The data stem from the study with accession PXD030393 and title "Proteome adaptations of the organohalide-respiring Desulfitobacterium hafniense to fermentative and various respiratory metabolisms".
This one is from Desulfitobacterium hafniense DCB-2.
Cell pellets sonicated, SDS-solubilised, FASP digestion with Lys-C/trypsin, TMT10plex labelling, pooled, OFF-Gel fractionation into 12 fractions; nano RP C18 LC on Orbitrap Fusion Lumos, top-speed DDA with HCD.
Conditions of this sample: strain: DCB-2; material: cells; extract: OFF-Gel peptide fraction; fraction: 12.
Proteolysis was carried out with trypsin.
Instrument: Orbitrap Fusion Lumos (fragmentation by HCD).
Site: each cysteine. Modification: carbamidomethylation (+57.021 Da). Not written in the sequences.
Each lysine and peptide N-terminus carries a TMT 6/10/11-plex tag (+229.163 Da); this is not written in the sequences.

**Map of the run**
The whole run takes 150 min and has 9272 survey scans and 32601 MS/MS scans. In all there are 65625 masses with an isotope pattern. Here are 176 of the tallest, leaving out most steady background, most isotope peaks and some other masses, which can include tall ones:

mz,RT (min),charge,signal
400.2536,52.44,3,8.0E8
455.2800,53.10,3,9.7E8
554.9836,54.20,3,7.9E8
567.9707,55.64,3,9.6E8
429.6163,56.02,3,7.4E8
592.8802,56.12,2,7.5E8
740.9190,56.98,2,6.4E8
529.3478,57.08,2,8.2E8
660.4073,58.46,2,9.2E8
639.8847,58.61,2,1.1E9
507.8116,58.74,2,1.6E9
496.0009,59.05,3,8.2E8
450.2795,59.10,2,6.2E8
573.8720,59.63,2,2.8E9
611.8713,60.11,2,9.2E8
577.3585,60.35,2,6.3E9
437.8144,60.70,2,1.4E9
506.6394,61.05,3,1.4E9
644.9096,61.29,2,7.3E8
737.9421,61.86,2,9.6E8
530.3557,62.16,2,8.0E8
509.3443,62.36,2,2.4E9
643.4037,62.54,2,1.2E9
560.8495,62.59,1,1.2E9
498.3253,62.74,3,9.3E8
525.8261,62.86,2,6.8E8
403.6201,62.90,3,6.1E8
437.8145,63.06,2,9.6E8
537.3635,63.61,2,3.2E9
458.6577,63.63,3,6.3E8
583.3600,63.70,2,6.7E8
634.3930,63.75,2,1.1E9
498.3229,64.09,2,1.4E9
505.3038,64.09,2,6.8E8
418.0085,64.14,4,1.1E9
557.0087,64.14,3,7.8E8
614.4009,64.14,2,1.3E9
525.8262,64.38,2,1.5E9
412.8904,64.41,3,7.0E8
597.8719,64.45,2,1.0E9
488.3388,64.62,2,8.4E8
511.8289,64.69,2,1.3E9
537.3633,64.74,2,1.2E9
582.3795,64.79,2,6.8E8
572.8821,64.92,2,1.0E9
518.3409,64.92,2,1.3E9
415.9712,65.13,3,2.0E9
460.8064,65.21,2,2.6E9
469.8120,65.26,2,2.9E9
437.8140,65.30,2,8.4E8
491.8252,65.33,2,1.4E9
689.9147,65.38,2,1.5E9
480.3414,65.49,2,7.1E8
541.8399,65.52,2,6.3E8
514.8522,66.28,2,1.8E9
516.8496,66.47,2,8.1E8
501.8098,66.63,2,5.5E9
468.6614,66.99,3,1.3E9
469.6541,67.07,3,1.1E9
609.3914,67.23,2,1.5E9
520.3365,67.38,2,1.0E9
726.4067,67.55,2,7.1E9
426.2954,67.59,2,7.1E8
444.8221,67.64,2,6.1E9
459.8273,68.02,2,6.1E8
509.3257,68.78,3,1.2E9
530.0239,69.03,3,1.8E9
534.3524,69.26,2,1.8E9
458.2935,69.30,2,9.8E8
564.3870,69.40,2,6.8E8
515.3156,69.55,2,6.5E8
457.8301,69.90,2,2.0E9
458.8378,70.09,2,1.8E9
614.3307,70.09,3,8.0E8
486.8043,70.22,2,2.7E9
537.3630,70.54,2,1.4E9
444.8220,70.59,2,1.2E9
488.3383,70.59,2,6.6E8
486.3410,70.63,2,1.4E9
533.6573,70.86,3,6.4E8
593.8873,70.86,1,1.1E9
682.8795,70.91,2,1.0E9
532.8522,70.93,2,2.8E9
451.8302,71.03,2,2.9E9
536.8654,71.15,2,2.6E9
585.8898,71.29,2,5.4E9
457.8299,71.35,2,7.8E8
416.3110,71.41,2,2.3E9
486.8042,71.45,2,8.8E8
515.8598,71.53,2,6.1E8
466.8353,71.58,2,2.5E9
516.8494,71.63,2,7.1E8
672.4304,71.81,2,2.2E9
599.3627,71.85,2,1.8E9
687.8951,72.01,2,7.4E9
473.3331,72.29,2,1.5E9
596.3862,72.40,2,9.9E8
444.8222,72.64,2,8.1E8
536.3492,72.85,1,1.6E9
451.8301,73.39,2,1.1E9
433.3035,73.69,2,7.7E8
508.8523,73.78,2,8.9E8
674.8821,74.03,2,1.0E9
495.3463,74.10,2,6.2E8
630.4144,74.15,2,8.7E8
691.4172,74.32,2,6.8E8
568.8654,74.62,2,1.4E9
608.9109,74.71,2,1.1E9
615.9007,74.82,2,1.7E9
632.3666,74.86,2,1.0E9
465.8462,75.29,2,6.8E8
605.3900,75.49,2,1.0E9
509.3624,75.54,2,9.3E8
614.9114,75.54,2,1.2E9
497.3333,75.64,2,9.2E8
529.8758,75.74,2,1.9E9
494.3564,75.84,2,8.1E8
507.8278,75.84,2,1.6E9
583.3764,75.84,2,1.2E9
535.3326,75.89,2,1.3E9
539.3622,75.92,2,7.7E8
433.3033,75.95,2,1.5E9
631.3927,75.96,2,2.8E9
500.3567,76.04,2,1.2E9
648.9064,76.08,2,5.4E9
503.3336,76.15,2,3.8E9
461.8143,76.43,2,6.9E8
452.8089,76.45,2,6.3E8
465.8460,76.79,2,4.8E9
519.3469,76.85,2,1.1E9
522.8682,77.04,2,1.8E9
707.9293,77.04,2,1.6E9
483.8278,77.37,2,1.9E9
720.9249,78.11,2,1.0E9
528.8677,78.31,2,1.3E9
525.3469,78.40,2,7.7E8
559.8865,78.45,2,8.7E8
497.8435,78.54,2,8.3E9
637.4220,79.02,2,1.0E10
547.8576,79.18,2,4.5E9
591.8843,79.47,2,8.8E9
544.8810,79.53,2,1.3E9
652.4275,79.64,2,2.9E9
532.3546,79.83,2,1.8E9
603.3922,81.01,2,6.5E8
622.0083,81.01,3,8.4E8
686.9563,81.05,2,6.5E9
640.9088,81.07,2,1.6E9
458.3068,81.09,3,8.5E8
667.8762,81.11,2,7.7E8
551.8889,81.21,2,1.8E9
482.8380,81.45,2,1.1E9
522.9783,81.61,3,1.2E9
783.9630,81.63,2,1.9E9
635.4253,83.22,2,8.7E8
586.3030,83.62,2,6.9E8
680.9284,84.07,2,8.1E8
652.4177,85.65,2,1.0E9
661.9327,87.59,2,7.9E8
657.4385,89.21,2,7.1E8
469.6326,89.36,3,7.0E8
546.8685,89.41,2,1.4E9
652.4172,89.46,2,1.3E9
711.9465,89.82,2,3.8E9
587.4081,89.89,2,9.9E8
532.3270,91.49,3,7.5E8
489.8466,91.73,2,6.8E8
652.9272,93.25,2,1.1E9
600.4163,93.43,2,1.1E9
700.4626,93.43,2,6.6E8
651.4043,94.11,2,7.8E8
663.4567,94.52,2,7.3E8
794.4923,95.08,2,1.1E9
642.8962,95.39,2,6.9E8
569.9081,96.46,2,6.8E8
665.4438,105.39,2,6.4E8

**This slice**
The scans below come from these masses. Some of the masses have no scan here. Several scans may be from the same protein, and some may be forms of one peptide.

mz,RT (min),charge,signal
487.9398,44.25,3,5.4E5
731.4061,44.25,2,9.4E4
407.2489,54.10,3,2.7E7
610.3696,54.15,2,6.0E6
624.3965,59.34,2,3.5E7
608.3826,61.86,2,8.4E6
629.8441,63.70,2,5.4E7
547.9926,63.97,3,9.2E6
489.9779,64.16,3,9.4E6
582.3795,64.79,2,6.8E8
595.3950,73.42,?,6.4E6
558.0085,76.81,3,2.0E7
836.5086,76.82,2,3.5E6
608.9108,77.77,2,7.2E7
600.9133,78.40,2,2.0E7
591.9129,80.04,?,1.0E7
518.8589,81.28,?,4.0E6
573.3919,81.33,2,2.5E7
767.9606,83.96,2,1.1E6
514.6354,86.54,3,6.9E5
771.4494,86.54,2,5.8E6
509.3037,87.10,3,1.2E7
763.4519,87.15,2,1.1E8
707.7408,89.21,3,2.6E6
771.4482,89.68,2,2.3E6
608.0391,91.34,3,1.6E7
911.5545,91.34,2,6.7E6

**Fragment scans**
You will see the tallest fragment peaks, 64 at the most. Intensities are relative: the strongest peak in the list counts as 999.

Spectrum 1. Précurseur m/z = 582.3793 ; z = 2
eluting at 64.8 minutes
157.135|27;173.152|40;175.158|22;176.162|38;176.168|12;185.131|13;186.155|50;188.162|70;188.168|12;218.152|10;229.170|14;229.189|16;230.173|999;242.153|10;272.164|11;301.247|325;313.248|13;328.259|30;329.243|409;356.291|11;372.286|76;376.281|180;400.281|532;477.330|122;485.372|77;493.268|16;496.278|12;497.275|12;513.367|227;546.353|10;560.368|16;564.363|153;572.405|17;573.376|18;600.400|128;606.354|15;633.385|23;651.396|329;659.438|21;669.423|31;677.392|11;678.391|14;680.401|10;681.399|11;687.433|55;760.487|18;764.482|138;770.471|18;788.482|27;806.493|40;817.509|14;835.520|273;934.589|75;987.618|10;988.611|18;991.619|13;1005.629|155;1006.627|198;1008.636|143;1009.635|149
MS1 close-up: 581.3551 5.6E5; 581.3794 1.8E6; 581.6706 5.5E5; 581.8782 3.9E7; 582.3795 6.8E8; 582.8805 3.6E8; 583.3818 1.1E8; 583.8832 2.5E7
Interpreted peaks: 376.281 is y1; 477.330 is y2; 564.363 is y3; 651.396 is y4; 764.482 is y5; 835.520 is y6; 329.243 is b1; 400.281 is b2; 513.367 is b3; 600.400 is b4; 687.433 is b5; 788.482 is b6; 546.353 is y3-H2O; 633.385 is y4-H2O; 817.509 is y6-H2O; 669.423 is b5-H2O; 770.471 is b6-H2O; 301.247 is a1; 372.286 is a2; 485.372 is a3; 572.405 is a4; 659.438 is a5; 760.487 is a6; 573.376 is precursor-H2O^2; 157.135 is internal AI-CO; 185.131 is internal AI; 272.164 is internal AIS; 230.173 is intact tag
Top candidate: VAISSTK 0.99
Protein: 3-oxoacyl-[acyl-carrier-protein] synthase 2 (Dhaf_3814, B8FRS0)

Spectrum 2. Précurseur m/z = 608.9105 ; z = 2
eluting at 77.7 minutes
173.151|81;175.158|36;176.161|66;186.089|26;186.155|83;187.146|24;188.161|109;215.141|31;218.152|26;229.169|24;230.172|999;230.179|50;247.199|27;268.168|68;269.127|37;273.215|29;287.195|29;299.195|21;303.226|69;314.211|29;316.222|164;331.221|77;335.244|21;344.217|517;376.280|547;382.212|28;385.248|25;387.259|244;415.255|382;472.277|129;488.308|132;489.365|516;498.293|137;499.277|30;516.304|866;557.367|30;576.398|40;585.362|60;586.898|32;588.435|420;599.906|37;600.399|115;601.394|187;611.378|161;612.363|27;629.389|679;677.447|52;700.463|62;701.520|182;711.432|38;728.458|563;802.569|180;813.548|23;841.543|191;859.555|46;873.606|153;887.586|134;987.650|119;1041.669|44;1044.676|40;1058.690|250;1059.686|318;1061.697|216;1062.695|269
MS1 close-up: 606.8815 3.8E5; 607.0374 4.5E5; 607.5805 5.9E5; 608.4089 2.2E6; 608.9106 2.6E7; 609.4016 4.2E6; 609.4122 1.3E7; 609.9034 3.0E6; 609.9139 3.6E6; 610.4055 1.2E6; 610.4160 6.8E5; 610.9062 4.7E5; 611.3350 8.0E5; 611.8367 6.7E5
Interpreted peaks: 376.280 is y1; 489.365 is y2; 588.435 is y3; 701.520 is y4; 802.569 is y5; 873.606 is y6; 344.217 is b1; 415.255 is b2; 516.304 is b3; 629.389 is b4; 728.458 is b5; 841.543 is b6; 498.293 is b3-H2O; 499.277 is b3-NH3; 611.378 is b4-H2O; 612.363 is b4-NH3; 711.432 is b5-NH3; 316.222 is a1; 387.259 is a2; 488.308 is a3; 601.394 is a4; 700.463 is a5; 813.548 is a6; 599.906 is precursor-H2O^2; 600.399 is precursor-NH3^2; 187.146 is internal TI-CO; 215.141 is internal TI; 314.211 is internal TIV; 385.248 is internal ATIV; 230.172 is intact tag
Top candidate: NATIVLK 0.99
Protein: 3-oxoacyl-[acyl-carrier-protein] synthase 2 (Dhaf_3814, B8FRS0)

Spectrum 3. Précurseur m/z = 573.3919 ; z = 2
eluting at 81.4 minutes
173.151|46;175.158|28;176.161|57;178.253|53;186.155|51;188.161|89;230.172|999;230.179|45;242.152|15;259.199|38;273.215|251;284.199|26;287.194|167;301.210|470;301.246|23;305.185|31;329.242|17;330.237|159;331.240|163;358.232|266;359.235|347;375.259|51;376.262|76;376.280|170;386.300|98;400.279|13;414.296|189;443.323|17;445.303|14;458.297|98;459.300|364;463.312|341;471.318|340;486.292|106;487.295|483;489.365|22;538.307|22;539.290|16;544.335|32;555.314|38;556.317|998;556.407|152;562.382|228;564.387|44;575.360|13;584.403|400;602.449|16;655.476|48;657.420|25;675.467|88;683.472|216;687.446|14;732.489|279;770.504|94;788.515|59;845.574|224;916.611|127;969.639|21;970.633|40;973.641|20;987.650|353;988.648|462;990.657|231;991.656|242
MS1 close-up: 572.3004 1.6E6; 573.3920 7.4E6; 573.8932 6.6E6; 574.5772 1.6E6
Interpreted peaks: 376.280 is y1; 463.312 is y2; 562.382 is y3; 675.467 is y4; 732.489 is y5; 845.574 is y6; 301.210 is b1; 414.296 is b2; 471.318 is b3; 584.403 is b4; 683.472 is b5; 770.504 is b6; 445.303 is y2-H2O; 358.232 is y5-NH3^2; 273.215 is a1; 386.300 is a2; 443.323 is a3; 556.407 is a4; 655.476 is a5; 564.387 is precursor-H2O^2; 284.199 is internal LGL; 230.172 is intact tag
Top candidate: ALGLVSK 0.99
Protein: AAA ATPase central domain protein (Dhaf_3309, B8G2H7)

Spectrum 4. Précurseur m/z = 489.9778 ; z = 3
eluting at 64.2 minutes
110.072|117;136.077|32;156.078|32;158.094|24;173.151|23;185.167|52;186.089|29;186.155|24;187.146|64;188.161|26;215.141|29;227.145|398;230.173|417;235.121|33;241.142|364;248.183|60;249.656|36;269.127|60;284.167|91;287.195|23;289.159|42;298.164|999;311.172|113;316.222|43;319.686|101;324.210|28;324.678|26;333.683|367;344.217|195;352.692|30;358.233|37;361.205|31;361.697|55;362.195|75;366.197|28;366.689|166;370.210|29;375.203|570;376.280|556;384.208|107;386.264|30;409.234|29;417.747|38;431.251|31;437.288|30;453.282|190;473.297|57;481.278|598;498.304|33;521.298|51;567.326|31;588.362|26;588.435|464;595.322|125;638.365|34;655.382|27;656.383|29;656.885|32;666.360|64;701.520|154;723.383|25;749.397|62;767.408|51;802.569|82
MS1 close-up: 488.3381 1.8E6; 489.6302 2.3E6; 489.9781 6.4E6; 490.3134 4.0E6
Relative to scan 2, the neutral mass is about 251.11 Da heavier. Shared peaks include that scan's y1, y3, y4 and y5. Moved by the same mass: that scan's b1 to 595.322 (b4 here), b2 to 666.360 (b5 here), b3 to 767.408 (b6 here).
Interpreted peaks: 376.280 is y1; 588.435 is y3; 701.520 is y4; 802.569 is y5; 287.195 is b1; 344.217 is b2; 481.278 is b3; 241.142 is b3^2; 595.322 is b4; 298.164 is b4^2; 666.360 is b5; 333.683 is b5^2; 767.408 is b6; 384.208 is b6^2; 289.159 is b4-H2O^2; 324.678 is b5-H2O^2; 749.397 is b6-H2O; 375.203 is b6-H2O^2; 316.222 is a2; 453.282 is a3; 567.326 is a4; 638.365 is a5; 158.094 is internal NA-CO; 186.089 is internal NA; 187.146 is internal TI-CO; 215.141 is internal TI; 110.072 is immonium H; 230.173 is intact tag
Top candidate: GGHNATIVLK 0.99
Protein: 3-oxoacyl-[acyl-carrier-protein] synthase 2 (Dhaf_3814, B8FRS0)

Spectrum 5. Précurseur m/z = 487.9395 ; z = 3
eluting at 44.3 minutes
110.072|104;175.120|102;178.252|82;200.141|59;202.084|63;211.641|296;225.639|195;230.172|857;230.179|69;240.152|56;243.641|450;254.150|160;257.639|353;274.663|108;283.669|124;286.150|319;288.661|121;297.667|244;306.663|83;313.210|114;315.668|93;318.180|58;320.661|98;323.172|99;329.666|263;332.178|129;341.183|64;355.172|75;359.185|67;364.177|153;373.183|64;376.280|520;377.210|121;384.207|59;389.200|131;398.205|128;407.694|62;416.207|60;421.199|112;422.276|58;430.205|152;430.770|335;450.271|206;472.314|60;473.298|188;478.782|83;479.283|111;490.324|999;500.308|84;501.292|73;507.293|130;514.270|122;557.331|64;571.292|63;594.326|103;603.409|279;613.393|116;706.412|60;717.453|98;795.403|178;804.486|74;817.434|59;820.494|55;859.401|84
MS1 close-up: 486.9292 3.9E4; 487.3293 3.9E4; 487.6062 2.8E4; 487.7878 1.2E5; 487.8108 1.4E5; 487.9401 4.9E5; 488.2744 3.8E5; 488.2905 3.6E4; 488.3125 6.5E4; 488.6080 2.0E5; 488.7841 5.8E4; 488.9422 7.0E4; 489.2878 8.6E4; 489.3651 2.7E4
Interpreted peaks: 376.280 is y1; 490.324 is y2; 603.409 is y3; 717.453 is y4; 804.486 is y5; 377.210 is b1; 514.270 is b2; 257.639 is b2^2; 571.292 is b3; 286.150 is b3^2; 329.666 is b4^2; 373.183 is b5^2; 859.401 is b6; 430.205 is b6^2; 472.314 is y2-H2O; 473.298 is y2-NH3; 450.271 is b2-CH4SO; 507.293 is b3-CH4SO; 594.326 is b4-CH4SO; 320.661 is b4-H2O^2; 364.177 is b5-H2O^2; 795.403 is b6-CH4SO; 421.199 is b6-H2O^2; 202.084 is internal SN; 110.072 is immonium H; 230.172 is intact tag
Top candidate: M[Oxidation]HGSSNLNK 0.99
Protein: Transcriptional regulator, LuxR family (Dhaf_3265, B8G1N1)

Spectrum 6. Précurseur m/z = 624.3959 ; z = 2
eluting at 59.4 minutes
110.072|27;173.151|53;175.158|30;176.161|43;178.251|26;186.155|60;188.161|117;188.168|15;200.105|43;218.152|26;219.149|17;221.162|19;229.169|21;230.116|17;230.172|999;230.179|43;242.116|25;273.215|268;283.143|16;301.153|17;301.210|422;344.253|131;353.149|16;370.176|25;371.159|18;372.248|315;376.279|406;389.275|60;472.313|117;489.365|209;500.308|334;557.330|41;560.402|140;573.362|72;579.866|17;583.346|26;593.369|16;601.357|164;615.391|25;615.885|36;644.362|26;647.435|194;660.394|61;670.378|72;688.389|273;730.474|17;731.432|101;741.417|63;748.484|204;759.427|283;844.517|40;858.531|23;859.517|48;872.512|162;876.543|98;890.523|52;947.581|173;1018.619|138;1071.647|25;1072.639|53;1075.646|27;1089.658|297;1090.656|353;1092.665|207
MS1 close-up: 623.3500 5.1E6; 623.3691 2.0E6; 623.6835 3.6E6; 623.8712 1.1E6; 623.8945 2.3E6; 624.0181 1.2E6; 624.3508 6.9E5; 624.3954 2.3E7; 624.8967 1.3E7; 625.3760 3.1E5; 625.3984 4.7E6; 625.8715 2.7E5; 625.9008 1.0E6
Interpreted peaks: 376.279 is y1; 489.365 is y2; 560.402 is y3; 647.435 is y4; 748.484 is y5; 876.543 is y6; 947.581 is y7; 301.210 is b1; 372.248 is b2; 500.308 is b3; 601.357 is b4; 688.389 is b5; 759.427 is b6; 872.512 is b7; 730.474 is y5-H2O; 858.531 is y6-H2O; 859.517 is y6-NH3; 583.346 is b4-H2O; 670.378 is b5-H2O; 741.417 is b6-H2O; 273.215 is a1; 344.253 is a2; 472.313 is a3; 573.362 is a4; 660.394 is a5; 731.432 is a6; 844.517 is a7; 615.391 is precursor-H2O^2; 615.885 is precursor-NH3^2; 200.105 is internal AQ; 230.116 is internal QT; 283.143 is internal AQT-H2O; 301.153 is internal AQT; 230.172 is intact tag
Top candidate: AAQTSALK 0.99
Protein: AAA ATPase central domain protein (Dhaf_3309, B8G2H7)

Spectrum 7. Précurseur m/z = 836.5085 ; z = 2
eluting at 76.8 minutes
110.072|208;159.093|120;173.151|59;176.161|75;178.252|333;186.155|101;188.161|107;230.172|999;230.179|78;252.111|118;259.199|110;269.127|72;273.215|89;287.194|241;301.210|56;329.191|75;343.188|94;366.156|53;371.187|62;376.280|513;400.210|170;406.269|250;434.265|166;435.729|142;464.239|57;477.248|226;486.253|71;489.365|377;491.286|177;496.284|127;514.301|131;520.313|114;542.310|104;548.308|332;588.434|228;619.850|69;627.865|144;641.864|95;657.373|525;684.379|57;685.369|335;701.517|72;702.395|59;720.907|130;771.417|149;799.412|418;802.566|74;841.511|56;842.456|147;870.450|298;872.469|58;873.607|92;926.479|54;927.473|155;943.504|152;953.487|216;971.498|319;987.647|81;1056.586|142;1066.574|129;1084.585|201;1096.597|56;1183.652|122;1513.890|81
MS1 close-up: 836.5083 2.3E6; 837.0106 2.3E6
Relative to scan 4, this peptide measures about 204.09 Da heavier. The peaks in common include scan 4's b1, y1, y3, y4 and y5. Shifted by that mass, divided by the ion's charge: that scan's b2 to 548.308 (b4 here), b3 to 685.369 (b5 here), b4 to 799.412 (b6 here), b4^2 to 400.210 (b6^2 here), b5 to 870.450 (b7 here).
Interpreted peaks: 376.280 is y1; 489.365 is y2; 588.434 is y3; 701.517 is y4; 802.566 is y5; 873.607 is y6; 987.647 is y7; 287.194 is b1; 434.265 is b2; 491.286 is b3; 548.308 is b4; 685.369 is b5; 799.412 is b6; 400.210 is b6^2; 870.450 is b7; 435.729 is b7^2; 971.498 is b8; 486.253 is b8^2; 1084.585 is b9; 1183.652 is b10; 953.487 is b8-H2O; 477.248 is b8-H2O^2; 1066.574 is b9-H2O; 259.199 is a1; 406.269 is a2; 520.313 is a4; 657.373 is a5; 771.417 is a6; 842.456 is a7; 943.504 is a8; 1056.586 is a9; 252.111 is internal HN; 366.156 is internal GGHN; 110.072 is immonium H; 230.172 is intact tag
Top candidate: GFGGHNATIVLK 0.99
Protein: 3-oxoacyl-[acyl-carrier-protein] synthase 2 (Dhaf_3814, B8FRS0)

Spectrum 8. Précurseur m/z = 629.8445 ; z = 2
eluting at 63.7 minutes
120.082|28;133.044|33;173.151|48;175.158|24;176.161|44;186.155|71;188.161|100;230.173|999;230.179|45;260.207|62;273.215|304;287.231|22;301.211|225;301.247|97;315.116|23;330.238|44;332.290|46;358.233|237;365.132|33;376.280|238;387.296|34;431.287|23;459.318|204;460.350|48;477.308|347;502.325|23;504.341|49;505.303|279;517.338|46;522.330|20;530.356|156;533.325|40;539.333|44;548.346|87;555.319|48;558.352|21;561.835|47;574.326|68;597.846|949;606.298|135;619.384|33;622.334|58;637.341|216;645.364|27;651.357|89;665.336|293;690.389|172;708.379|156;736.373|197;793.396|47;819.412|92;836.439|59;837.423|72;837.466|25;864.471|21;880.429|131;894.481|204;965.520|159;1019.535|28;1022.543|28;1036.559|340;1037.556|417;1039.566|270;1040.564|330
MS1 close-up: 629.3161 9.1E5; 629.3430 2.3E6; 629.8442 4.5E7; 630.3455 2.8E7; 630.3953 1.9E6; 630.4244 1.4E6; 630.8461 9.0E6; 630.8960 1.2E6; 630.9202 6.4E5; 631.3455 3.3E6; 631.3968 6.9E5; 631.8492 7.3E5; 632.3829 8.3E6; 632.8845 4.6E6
Interpreted peaks: 376.280 is y1; 301.211 is b1; 358.233 is b2; 505.303 is b3; 665.336 is b4; 736.373 is b5; 459.318 is y2-CH4SO; 530.356 is y3-CH4SO; 690.389 is y4-CH4SO; 894.481 is y6-CH4SO; 819.412 is b6-CH4SO; 273.215 is a1; 330.238 is a2; 477.308 is a3; 637.341 is a4; 708.379 is a5; 597.846 is precursor-CH4SO^2; 365.132 is internal GFC; 120.082 is immonium F; 133.044 is immonium C(cam); 230.173 is intact tag
Top candidate: AGFCAM[Oxidation]K 0.99
Protein: 3-oxoacyl-[acyl-carrier-protein] synthase 2 (Dhaf_3814, B8FRS0)

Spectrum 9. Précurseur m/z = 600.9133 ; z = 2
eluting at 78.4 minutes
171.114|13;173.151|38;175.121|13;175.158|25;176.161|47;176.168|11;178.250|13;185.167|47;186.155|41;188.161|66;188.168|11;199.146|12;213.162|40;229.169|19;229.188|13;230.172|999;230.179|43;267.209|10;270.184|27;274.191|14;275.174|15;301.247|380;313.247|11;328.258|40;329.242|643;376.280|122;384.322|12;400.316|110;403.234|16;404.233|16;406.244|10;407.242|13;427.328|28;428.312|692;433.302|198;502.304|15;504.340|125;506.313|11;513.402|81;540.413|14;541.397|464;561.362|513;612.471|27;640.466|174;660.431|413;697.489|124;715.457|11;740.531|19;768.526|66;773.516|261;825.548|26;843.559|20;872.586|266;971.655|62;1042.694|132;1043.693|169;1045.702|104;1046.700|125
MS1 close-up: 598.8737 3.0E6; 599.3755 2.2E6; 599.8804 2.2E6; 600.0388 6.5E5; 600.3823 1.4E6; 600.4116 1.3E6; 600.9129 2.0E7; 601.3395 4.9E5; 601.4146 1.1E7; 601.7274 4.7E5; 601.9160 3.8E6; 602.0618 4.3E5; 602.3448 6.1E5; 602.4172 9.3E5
Interpreted peaks: 376.280 is y1; 433.302 is y2; 504.340 is y3; 561.362 is y4; 660.431 is y5; 773.516 is y6; 872.586 is y7; 329.242 is b1; 428.312 is b2; 541.397 is b3; 640.466 is b4; 697.489 is b5; 768.526 is b6; 825.548 is b7; 301.247 is a1; 400.316 is a2; 513.402 is a3; 612.471 is a4; 740.531 is a6; 185.167 is internal VI-CO; 213.162 is internal VI; 270.184 is internal IVG; 230.172 is intact tag
Top candidate: VVIVGAGK 0.99
Protein: Trk system potassium uptake protein TrkA (Dhaf_2907, B8FYK7)

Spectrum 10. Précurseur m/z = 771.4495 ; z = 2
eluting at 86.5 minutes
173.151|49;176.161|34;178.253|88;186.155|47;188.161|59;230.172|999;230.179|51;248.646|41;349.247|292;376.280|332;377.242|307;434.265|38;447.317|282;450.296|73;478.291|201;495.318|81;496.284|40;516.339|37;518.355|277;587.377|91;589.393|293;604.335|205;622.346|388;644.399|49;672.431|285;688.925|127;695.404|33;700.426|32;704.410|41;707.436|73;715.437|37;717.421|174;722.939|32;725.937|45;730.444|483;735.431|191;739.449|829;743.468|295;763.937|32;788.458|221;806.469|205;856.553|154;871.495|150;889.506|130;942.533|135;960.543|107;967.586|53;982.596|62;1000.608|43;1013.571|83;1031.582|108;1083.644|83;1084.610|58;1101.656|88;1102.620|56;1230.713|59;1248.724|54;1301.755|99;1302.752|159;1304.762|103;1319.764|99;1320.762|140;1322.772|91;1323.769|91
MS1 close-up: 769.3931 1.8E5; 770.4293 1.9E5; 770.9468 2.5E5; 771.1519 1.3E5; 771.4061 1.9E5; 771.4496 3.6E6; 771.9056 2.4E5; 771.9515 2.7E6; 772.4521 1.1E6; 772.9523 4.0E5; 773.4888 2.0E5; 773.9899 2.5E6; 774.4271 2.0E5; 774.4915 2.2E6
Interpreted peaks: 376.280 is y1; 447.317 is y2; 518.355 is y3; 589.393 is y4; 377.242 is b1; 478.291 is b2; 349.247 is a1; 450.296 is a2; 230.172 is intact tag
Top candidate: FTQLAM[Dioxidation]AAAK 0.85
Protein: 3-oxoacyl-[acyl-carrier-protein] synthase 2 (Dhaf_3814, B8FRS0)

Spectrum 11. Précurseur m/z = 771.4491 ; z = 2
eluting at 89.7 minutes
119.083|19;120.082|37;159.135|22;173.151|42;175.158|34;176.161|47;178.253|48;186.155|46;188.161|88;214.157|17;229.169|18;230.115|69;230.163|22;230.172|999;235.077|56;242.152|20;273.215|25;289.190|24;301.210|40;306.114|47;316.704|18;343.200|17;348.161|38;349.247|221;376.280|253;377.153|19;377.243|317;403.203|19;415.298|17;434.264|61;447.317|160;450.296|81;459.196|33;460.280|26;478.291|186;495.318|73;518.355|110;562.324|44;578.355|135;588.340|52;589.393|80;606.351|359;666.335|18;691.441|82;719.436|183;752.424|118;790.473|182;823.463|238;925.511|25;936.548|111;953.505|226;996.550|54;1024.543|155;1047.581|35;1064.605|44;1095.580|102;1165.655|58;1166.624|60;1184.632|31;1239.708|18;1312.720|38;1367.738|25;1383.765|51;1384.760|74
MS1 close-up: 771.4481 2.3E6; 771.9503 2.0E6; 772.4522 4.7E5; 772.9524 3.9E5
Same precursor as scan 10, but 3 min later. Shared peaks include that scan's b1, b2, y1, y2, y3 and y4.
Interpreted peaks: 376.280 is y1; 447.317 is y2; 518.355 is y3; 589.393 is y4; 752.424 is y5; 823.463 is y6; 936.548 is y7; 1064.605 is y8; 1165.655 is y9; 377.243 is b1; 478.291 is b2; 606.351 is b3; 719.436 is b4; 790.473 is b5; 953.505 is b6; 1024.543 is b7; 1095.580 is b8; 1166.624 is b9; 1047.581 is y8-NH3; 460.280 is b2-H2O; 588.340 is b3-H2O; 349.247 is a1; 450.296 is a2; 578.355 is a3; 691.441 is a4; 925.511 is a6; 996.550 is a7; 214.157 is internal QL-CO; 230.115 is internal TQ; 235.077 is internal AM[Dioxidation]; 242.152 is internal QL; 306.114 is internal AM[Dioxidation]A; 343.200 is internal TQL; 348.161 is internal LAM[Dioxidation]; 377.153 is internal AM[Dioxidation]AA; 120.082 is immonium F; 230.172 is intact tag
Top candidate: FTQLAM[Dioxidation]AAAK 0.90
Protein: 3-oxoacyl-[acyl-carrier-protein] synthase 2 (Dhaf_3814, B8FRS0)

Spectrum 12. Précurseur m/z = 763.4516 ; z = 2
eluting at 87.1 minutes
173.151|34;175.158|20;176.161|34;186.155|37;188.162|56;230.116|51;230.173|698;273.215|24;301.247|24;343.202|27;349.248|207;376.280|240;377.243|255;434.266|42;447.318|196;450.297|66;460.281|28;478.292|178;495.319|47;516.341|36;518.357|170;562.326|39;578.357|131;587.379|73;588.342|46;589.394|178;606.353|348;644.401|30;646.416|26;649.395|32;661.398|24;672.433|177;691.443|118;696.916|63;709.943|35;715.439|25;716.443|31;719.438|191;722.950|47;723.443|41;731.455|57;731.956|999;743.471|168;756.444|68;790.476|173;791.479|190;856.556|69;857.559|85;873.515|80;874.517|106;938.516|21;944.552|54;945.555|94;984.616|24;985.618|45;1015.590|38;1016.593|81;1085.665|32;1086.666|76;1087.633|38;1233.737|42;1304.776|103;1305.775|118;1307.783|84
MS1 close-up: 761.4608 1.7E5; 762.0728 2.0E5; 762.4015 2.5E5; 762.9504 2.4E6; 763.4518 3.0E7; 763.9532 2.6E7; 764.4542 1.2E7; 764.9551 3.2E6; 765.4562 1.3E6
Relative to scan 11, the neutral mass is about 16.00 Da lighter. Recurring here: scan 11's b2, b3, b4, b5, y1, y2, y3 and y4.
Interpreted peaks: 376.280 is y1; 447.318 is y2; 518.357 is y3; 589.394 is y4; 377.243 is b1; 478.292 is b2; 606.353 is b3; 719.438 is b4; 790.476 is b5; 672.433 is y5-CH4SO; 743.471 is y6-CH4SO; 856.556 is y7-CH4SO; 984.616 is y8-CH4SO; 1085.665 is y9-CH4SO; 460.281 is b2-H2O; 588.342 is b3-H2O; 873.515 is b6-CH4SO; 944.552 is b7-CH4SO; 1015.590 is b8-CH4SO; 349.248 is a1; 450.297 is a2; 578.357 is a3; 691.443 is a4; 731.455 is precursor-CH4SO^2; 343.202 is internal TQL; 230.173 is intact tag
Top candidate: FTQLAM[Oxidation]AAAK 0.99
Protein: 3-oxoacyl-[acyl-carrier-protein] synthase 2 (Dhaf_3814, B8FRS0)

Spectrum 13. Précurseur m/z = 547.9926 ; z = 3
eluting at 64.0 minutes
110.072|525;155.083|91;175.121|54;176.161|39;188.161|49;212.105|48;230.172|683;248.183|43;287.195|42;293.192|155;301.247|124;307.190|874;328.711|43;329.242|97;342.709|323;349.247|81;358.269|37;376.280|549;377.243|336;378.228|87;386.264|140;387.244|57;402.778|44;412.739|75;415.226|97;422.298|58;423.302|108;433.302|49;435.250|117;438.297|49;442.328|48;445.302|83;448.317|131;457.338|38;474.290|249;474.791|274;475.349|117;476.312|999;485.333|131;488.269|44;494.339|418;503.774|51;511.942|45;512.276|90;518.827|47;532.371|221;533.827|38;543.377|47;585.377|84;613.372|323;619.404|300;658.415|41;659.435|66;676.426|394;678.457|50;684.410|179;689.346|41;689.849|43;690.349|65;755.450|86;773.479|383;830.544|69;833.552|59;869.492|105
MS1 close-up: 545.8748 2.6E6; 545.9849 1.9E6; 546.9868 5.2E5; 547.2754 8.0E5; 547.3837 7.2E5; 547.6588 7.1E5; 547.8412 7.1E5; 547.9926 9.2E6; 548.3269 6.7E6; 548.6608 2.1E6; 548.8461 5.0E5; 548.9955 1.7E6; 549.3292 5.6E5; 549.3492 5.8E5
Interpreted peaks: 376.280 is y1; 475.349 is y2; 532.371 is y3; 619.404 is y4; 676.426 is y5; 773.479 is y6; 387.244 is y6^2; 377.243 is b1; 476.312 is b2; 613.372 is b3; 307.190 is b3^2; 684.410 is b4; 342.709 is b4^2; 755.450 is b5; 378.228 is b5^2; 869.492 is b6; 435.250 is b6^2; 358.269 is y1-H2O; 457.338 is y2-H2O; 658.415 is y5-H2O; 503.774 is b8-NH3^2; 349.247 is a1; 448.317 is a2; 585.377 is a3; 155.083 is internal PG; 212.105 is internal NP; 110.072 is immonium H; 230.172 is intact tag
Top candidate: FVHAANPGSGVK 0.99
Protein: NLP/P60 protein (Dhaf_2593, B8FVB1)

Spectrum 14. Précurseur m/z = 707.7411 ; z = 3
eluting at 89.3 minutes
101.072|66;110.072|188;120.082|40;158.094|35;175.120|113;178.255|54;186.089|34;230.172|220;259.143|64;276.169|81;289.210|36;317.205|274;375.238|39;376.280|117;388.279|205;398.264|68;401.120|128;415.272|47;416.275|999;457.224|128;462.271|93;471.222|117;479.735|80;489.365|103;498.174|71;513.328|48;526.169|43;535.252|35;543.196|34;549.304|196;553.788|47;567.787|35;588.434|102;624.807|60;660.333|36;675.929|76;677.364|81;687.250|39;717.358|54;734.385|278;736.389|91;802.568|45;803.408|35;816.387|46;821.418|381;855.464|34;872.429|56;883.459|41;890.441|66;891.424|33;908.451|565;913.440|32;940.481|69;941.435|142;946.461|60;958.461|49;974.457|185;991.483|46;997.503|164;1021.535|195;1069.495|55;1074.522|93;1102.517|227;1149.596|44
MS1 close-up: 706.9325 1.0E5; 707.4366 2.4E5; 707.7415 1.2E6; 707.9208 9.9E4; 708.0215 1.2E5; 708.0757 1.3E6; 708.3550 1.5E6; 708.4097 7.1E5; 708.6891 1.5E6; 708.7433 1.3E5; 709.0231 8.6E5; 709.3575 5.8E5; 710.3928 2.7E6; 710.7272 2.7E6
Compared with scan 7, the neutral mass is about 449.20 Da heavier. The peaks in common include scan 7's y1, y2, y3 and y5. Moved by the same mass, divided by the ion's charge: scan 7's b1 to 736.389 (b5 here), b2 to 883.459 (b6 here), b3 to 940.481 (b7 here), b4 to 997.503 (b8 here), b6^2 to 624.807 (b10^2 here).
Interpreted peaks: 376.280 is y1; 489.365 is y2; 588.434 is y3; 802.568 is y5; 317.205 is b1; 736.389 is b5; 883.459 is b6; 940.481 is b7; 997.503 is b8; 567.787 is b9^2; 624.807 is b10^2; 660.333 is b11^2; 289.210 is a1; 855.464 is a6; 110.072 is immonium H; 120.082 is immonium F; 230.172 is intact tag
Top candidate: SNTFGFGGHNATIVLK 0.99
Protein: 3-oxoacyl-[acyl-carrier-protein] synthase 2 (Dhaf_3814, B8FRS0)

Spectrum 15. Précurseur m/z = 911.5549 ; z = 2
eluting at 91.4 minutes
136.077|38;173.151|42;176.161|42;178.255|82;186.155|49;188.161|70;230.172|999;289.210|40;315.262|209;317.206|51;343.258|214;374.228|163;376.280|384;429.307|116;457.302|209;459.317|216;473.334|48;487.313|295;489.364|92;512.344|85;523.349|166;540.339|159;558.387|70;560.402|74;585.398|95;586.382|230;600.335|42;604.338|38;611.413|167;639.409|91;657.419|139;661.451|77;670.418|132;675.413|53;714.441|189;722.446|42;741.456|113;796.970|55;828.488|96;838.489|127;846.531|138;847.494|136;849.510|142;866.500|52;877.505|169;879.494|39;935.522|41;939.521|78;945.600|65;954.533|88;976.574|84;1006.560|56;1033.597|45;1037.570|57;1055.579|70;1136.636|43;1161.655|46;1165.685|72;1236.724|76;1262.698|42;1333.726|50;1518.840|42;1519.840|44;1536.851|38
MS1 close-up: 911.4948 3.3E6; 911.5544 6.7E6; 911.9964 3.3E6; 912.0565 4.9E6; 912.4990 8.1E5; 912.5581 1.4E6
Interpreted peaks: 376.280 is y1; 489.364 is y2; 560.402 is y3; 661.451 is y4; 846.531 is y6; 945.600 is y7; 1165.685 is y9; 1236.724 is y10; 317.206 is b1; 374.228 is b2; 487.313 is b3; 586.382 is b4; 657.419 is b5; 714.441 is b6; 877.505 is b7; 976.574 is b8; 1033.597 is b9; 1161.655 is b10; 1262.698 is b11; 639.409 is b5-H2O; 289.210 is a1; 459.317 is a3; 558.387 is a4; 849.510 is a7; 136.077 is immonium Y; 230.172 is intact tag
Top candidate: SGLVAGYVGQTALK 0.99
Protein: AAA ATPase central domain protein (Dhaf_3309, B8G2H7)

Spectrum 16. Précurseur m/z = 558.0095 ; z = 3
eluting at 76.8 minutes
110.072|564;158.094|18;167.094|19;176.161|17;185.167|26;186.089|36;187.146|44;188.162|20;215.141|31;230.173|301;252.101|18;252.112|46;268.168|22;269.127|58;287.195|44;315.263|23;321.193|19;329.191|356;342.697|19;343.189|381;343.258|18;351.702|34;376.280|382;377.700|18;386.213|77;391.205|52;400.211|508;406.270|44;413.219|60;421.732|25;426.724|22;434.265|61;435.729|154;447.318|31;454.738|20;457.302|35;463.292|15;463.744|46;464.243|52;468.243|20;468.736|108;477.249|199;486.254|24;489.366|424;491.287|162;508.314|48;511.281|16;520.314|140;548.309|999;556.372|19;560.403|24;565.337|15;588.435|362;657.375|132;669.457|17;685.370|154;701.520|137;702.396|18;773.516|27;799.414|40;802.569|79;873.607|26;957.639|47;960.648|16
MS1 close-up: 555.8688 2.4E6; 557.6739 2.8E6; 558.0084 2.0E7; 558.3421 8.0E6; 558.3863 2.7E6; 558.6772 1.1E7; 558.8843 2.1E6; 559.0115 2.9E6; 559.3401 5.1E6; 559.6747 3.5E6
Same neutral mass as scan 7, in a different charge state and at about the same time. Recurring here: that scan's b7^2, b8^2, y1, y2, y3, y4, y5 and y6.
Interpreted peaks: 376.280 is y1; 489.366 is y2; 588.435 is y3; 701.520 is y4; 802.569 is y5; 873.607 is y6; 287.195 is b1; 434.265 is b2; 491.287 is b3; 548.309 is b4; 685.370 is b5; 343.189 is b5^2; 799.414 is b6; 400.211 is b6^2; 435.729 is b7^2; 486.254 is b8^2; 391.205 is b6-H2O^2; 426.724 is b7-H2O^2; 477.249 is b8-H2O^2; 406.270 is a2; 463.292 is a3; 520.314 is a4; 657.375 is a5; 158.094 is internal NA-CO; 186.089 is internal NA; 187.146 is internal TI-CO; 215.141 is internal TI; 252.112 is internal HN; 110.072 is immonium H; 230.173 is intact tag
Top candidate: GFGGHNATIVLK 0.99
Protein: 3-oxoacyl-[acyl-carrier-protein] synthase 2 (Dhaf_3814, B8FRS0)

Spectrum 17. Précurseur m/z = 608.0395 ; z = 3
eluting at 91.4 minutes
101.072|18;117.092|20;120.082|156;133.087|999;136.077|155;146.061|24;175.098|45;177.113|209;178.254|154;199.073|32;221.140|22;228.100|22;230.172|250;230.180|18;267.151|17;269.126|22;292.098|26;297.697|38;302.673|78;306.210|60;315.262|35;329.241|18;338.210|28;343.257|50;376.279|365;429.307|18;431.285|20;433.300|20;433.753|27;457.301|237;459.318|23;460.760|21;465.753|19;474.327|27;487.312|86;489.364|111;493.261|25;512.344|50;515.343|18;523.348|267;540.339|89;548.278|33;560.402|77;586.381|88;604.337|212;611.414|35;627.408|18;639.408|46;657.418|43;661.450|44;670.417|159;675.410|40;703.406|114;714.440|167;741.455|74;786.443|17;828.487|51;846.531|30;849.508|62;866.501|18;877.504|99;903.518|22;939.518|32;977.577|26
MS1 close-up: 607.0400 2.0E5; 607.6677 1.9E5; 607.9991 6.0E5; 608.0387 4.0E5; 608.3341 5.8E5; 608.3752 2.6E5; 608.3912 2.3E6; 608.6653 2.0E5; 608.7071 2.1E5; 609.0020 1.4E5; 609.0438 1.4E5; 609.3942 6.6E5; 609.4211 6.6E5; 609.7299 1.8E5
Same neutral mass as scan 15, at another charge and at about the same time. Shared peaks include that scan's b5, b6, b7, y1, y2, y3, y4 and y6.
Interpreted peaks: 376.279 is y1; 489.364 is y2; 560.402 is y3; 661.450 is y4; 846.531 is y6; 487.312 is b3; 586.381 is b4; 657.418 is b5; 714.440 is b6; 877.504 is b7; 639.408 is b5-H2O; 459.318 is a3; 849.508 is a7; 101.072 is immonium Q; 136.077 is immonium Y; 230.172 is intact tag
Top candidate: SGLVAGYVGQTALK 0.99
Protein: AAA ATPase central domain protein (Dhaf_3309, B8G2H7)

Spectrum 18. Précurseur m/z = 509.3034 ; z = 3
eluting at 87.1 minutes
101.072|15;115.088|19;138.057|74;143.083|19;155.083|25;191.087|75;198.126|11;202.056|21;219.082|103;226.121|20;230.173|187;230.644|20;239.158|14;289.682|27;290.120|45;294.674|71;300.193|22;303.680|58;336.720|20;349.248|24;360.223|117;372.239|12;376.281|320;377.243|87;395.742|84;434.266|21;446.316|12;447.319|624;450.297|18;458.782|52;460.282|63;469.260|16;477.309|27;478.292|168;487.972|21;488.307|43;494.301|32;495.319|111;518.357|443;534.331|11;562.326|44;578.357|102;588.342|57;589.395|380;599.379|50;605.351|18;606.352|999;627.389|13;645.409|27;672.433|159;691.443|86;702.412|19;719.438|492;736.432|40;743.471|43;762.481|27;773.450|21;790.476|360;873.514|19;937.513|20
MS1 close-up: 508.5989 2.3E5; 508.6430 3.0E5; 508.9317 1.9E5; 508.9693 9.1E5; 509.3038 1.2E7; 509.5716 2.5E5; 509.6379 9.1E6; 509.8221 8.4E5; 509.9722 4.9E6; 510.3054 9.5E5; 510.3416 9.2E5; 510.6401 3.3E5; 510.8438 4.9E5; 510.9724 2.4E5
Same neutral mass as scan 12, at another charge and at about the same time. The peaks in common include scan 12's b2, b3, b4, b5, y1, y2, y3 and y4.
Interpreted peaks: 376.281 is y1; 447.319 is y2; 518.357 is y3; 589.395 is y4; 736.432 is y5; 377.243 is b1; 478.292 is b2; 606.352 is b3; 719.438 is b4; 790.476 is b5; 937.513 is b6; 672.433 is y5-CH4SO; 743.471 is y6-CH4SO; 460.282 is b2-H2O; 588.342 is b3-H2O; 702.412 is b4-NH3; 773.450 is b5-NH3; 873.514 is b6-CH4SO; 349.248 is a1; 450.297 is a2; 578.357 is a3; 691.443 is a4; 762.481 is a5; 487.972 is precursor-CH4SO^3; 115.088 is internal AA-CO; 143.083 is internal AA; 191.087 is internal AM[Oxidation]-CO; 219.082 is internal AM[Oxidation]; 290.120 is internal AM[Oxidation]A; 101.072 is immonium Q; 230.173 is intact tag
Top candidate: FTQLAM[Oxidation]AAAK 0.99
Protein: 3-oxoacyl-[acyl-carrier-protein] synthase 2 (Dhaf_3814, B8FRS0)

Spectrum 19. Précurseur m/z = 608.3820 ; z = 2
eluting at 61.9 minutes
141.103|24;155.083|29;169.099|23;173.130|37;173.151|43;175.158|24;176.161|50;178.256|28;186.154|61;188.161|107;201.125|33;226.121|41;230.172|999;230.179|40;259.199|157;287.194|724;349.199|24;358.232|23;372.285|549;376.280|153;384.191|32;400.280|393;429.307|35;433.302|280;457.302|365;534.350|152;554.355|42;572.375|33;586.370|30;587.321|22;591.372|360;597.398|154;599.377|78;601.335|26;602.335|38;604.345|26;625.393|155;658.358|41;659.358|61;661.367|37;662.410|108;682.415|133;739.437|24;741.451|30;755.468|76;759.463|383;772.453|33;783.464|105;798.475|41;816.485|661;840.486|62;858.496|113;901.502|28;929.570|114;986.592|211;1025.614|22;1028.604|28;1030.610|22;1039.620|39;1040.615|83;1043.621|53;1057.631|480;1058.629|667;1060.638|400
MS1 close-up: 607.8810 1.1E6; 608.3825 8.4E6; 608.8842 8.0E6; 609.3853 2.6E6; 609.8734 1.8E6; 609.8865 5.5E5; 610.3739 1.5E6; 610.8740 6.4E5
Interpreted peaks: 376.280 is y1; 433.302 is y2; 534.350 is y3; 591.372 is y4; 662.410 is y5; 759.463 is y6; 816.485 is y7; 929.570 is y8; 287.194 is b1; 400.280 is b2; 457.302 is b3; 554.355 is b4; 625.393 is b5; 682.415 is b6; 783.464 is b7; 840.486 is b8; 741.451 is y6-H2O; 798.475 is y7-H2O; 259.199 is a1; 372.285 is a2; 429.307 is a3; 597.398 is a5; 755.468 is a7; 599.377 is precursor-H2O^2; 141.103 is internal PA-CO; 155.083 is internal GP; 169.099 is internal PA; 226.121 is internal GPA; 384.191 is internal PAGTG; 230.172 is intact tag
Top candidate: GIGPAGTGK 0.99
Protein: PhoH-like protein (Dhaf_4280, B8FUL5)

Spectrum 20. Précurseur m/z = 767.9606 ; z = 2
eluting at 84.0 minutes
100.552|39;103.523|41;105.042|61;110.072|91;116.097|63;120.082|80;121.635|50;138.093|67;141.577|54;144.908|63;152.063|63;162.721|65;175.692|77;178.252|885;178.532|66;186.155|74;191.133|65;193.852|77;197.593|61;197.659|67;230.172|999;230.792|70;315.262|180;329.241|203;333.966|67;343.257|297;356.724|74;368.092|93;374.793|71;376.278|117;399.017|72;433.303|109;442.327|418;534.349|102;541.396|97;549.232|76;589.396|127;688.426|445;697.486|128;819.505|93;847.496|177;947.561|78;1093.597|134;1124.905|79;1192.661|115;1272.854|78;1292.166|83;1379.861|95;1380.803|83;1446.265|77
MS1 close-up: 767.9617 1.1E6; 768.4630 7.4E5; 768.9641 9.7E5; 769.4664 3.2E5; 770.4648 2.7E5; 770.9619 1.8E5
Interpreted peaks: 376.278 is y1; 433.303 is y2; 534.349 is y3; 688.426 is y5; 1093.597 is y9; 1192.661 is y10; 343.257 is b1; 442.327 is b2; 589.396 is b3; 847.496 is b6; 315.262 is a1; 819.505 is a6; 120.082 is immonium F; 230.172 is intact tag
Top candidate: LVFSGNPGTGK 0.99
Protein: AAA ATPase central domain protein (Dhaf_3309, B8G2H7)

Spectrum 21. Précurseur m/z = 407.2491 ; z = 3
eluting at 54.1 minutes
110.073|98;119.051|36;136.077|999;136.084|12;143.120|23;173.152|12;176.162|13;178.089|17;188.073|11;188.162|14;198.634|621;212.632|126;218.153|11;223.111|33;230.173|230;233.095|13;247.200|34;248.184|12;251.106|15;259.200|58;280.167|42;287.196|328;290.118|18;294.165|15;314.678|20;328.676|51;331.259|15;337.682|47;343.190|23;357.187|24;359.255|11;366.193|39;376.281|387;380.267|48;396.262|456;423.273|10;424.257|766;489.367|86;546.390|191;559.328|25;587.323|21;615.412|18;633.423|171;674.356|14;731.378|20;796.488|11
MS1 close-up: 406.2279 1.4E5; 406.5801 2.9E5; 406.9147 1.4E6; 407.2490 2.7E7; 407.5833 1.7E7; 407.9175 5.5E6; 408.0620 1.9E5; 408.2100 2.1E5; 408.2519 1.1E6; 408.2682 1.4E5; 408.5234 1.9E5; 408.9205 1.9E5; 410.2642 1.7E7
Interpreted peaks: 376.281 is y1; 489.367 is y2; 546.390 is y3; 633.423 is y4; 796.488 is y5; 287.196 is b1; 424.257 is b2; 212.632 is b2^2; 587.323 is b3; 294.165 is b3^2; 674.356 is b4; 337.682 is b4^2; 731.378 is b5; 366.193 is b5^2; 359.255 is y1-NH3; 615.412 is y4-H2O; 328.676 is b4-H2O^2; 357.187 is b5-H2O^2; 259.200 is a1; 396.262 is a2; 559.328 is a3; 223.111 is internal YS-CO; 233.095 is internal YS-H2O; 251.106 is internal YS; 110.073 is immonium H; 136.077 is immonium Y; 230.173 is intact tag
Top candidate: GHYSGLK 0.99
Protein: PhoH-like protein (Dhaf_4280, B8FUL5)

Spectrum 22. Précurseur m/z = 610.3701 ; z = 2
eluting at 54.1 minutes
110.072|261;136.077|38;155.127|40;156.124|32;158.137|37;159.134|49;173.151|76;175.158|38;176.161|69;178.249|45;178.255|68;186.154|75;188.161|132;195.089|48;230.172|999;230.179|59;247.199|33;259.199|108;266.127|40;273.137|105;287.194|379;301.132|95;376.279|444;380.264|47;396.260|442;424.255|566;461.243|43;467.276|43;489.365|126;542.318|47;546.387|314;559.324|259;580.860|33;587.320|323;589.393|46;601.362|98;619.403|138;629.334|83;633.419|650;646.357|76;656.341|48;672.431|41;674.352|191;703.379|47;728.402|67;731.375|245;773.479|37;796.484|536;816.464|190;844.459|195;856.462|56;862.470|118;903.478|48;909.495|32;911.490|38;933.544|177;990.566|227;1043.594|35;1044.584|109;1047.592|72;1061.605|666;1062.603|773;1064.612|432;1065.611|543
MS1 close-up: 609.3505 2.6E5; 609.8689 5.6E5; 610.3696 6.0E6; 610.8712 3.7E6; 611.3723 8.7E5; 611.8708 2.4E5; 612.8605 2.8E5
Same neutral mass as scan 21, in a different charge state and at about the same time. Recurring here: scan 21's b3, b4, b5, y1, y2, y3, y4 and y5.
Interpreted peaks: 376.279 is y1; 489.365 is y2; 546.387 is y3; 633.419 is y4; 796.484 is y5; 933.544 is y6; 467.276 is y6^2; 287.194 is b1; 424.255 is b2; 587.320 is b3; 674.352 is b4; 731.375 is b5; 844.459 is b6; 656.341 is b4-H2O; 259.199 is a1; 396.260 is a2; 559.324 is a3; 646.357 is a4; 703.379 is a5; 816.464 is a6; 601.362 is precursor-H2O^2; 273.137 is internal HY-CO; 301.132 is internal HY; 110.072 is immonium H; 136.077 is immonium Y; 230.172 is intact tag
Top candidate: GHYSGLK 0.99
Protein: PhoH-like protein (Dhaf_4280, B8FUL5)

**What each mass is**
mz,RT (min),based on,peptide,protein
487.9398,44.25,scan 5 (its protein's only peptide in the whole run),M[Oxidation]HGSSNLNK,"Transcriptional regulator, LuxR family (B8G1N1) (rests on one peptide)"
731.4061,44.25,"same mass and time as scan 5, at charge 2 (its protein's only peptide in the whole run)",M[Oxidation]HGSSNLNK,"Transcriptional regulator, LuxR family (B8G1N1) (rests on one peptide)"
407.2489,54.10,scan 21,GHYSGLK,PhoH-like protein (B8FUL5)
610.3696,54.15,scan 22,GHYSGLK,PhoH-like protein (B8FUL5)
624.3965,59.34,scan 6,AAQTSALK,AAA ATPase central domain protein (B8G2H7)
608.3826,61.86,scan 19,GIGPAGTGK,PhoH-like protein (B8FUL5)
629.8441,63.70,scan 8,AGFCAM[Oxidation]K,3-oxoacyl-[acyl-carrier-protein] synthase 2 (B8FRS0)
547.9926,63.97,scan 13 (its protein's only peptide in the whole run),FVHAANPGSGVK,NLP/P60 protein (B8FVB1) (rests on one peptide)
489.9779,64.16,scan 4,GGHNATIVLK,3-oxoacyl-[acyl-carrier-protein] synthase 2 (B8FRS0)
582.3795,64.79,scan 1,VAISSTK,3-oxoacyl-[acyl-carrier-protein] synthase 2 (B8FRS0)
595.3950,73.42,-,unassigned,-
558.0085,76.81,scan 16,GFGGHNATIVLK,3-oxoacyl-[acyl-carrier-protein] synthase 2 (B8FRS0)
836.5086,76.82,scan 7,GFGGHNATIVLK,3-oxoacyl-[acyl-carrier-protein] synthase 2 (B8FRS0)
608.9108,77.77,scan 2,NATIVLK,3-oxoacyl-[acyl-carrier-protein] synthase 2 (B8FRS0)
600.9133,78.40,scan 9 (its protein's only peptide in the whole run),VVIVGAGK,Trk system potassium uptake protein TrkA (B8FYK7) (rests on one peptide)
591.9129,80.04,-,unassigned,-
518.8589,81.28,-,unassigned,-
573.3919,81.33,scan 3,ALGLVSK,AAA ATPase central domain protein (B8G2H7)
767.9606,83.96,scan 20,LVFSGNPGTGK,AAA ATPase central domain protein (B8G2H7)
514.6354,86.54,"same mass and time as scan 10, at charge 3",FTQLAM[Dioxidation]AAAK,3-oxoacyl-[acyl-carrier-protein] synthase 2 (B8FRS0)
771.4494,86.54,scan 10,FTQLAM[Dioxidation]AAAK,3-oxoacyl-[acyl-carrier-protein] synthase 2 (B8FRS0)
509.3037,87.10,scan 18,FTQLAM[Oxidation]AAAK,3-oxoacyl-[acyl-carrier-protein] synthase 2 (B8FRS0)
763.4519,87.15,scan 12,FTQLAM[Oxidation]AAAK,3-oxoacyl-[acyl-carrier-protein] synthase 2 (B8FRS0)
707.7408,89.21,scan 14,SNTFGFGGHNATIVLK,3-oxoacyl-[acyl-carrier-protein] synthase 2 (B8FRS0)
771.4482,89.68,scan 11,FTQLAM[Dioxidation]AAAK,3-oxoacyl-[acyl-carrier-protein] synthase 2 (B8FRS0)
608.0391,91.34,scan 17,SGLVAGYVGQTALK,AAA ATPase central domain protein (B8G2H7)
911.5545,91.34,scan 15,SGLVAGYVGQTALK,AAA ATPase central domain protein (B8G2H7)

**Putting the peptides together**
- Scans 1, 2, 4, 7, 8, 10, 11, 12, 14, 16 and 18: 7 peptides of 3-oxoacyl-[acyl-carrier-protein] synthase 2 (Dhaf_3814, B8FRS0). These scans cover residues 74-83, 201-207, 330-336 and 395-410 of its 412 residues.
- Scans 3, 6, 15, 17 and 20: 4 peptides of AAA ATPase central domain protein (Dhaf_3309, B8G2H7). These scans cover residues 155-162, 397-407, 420-426 and 435-448 of its 617 residues.
- Scans 19, 21 and 22: 2 peptides of PhoH-like protein (Dhaf_4280, B8FUL5). These scans cover residues 132-140 and 271-277 of its 323 residues.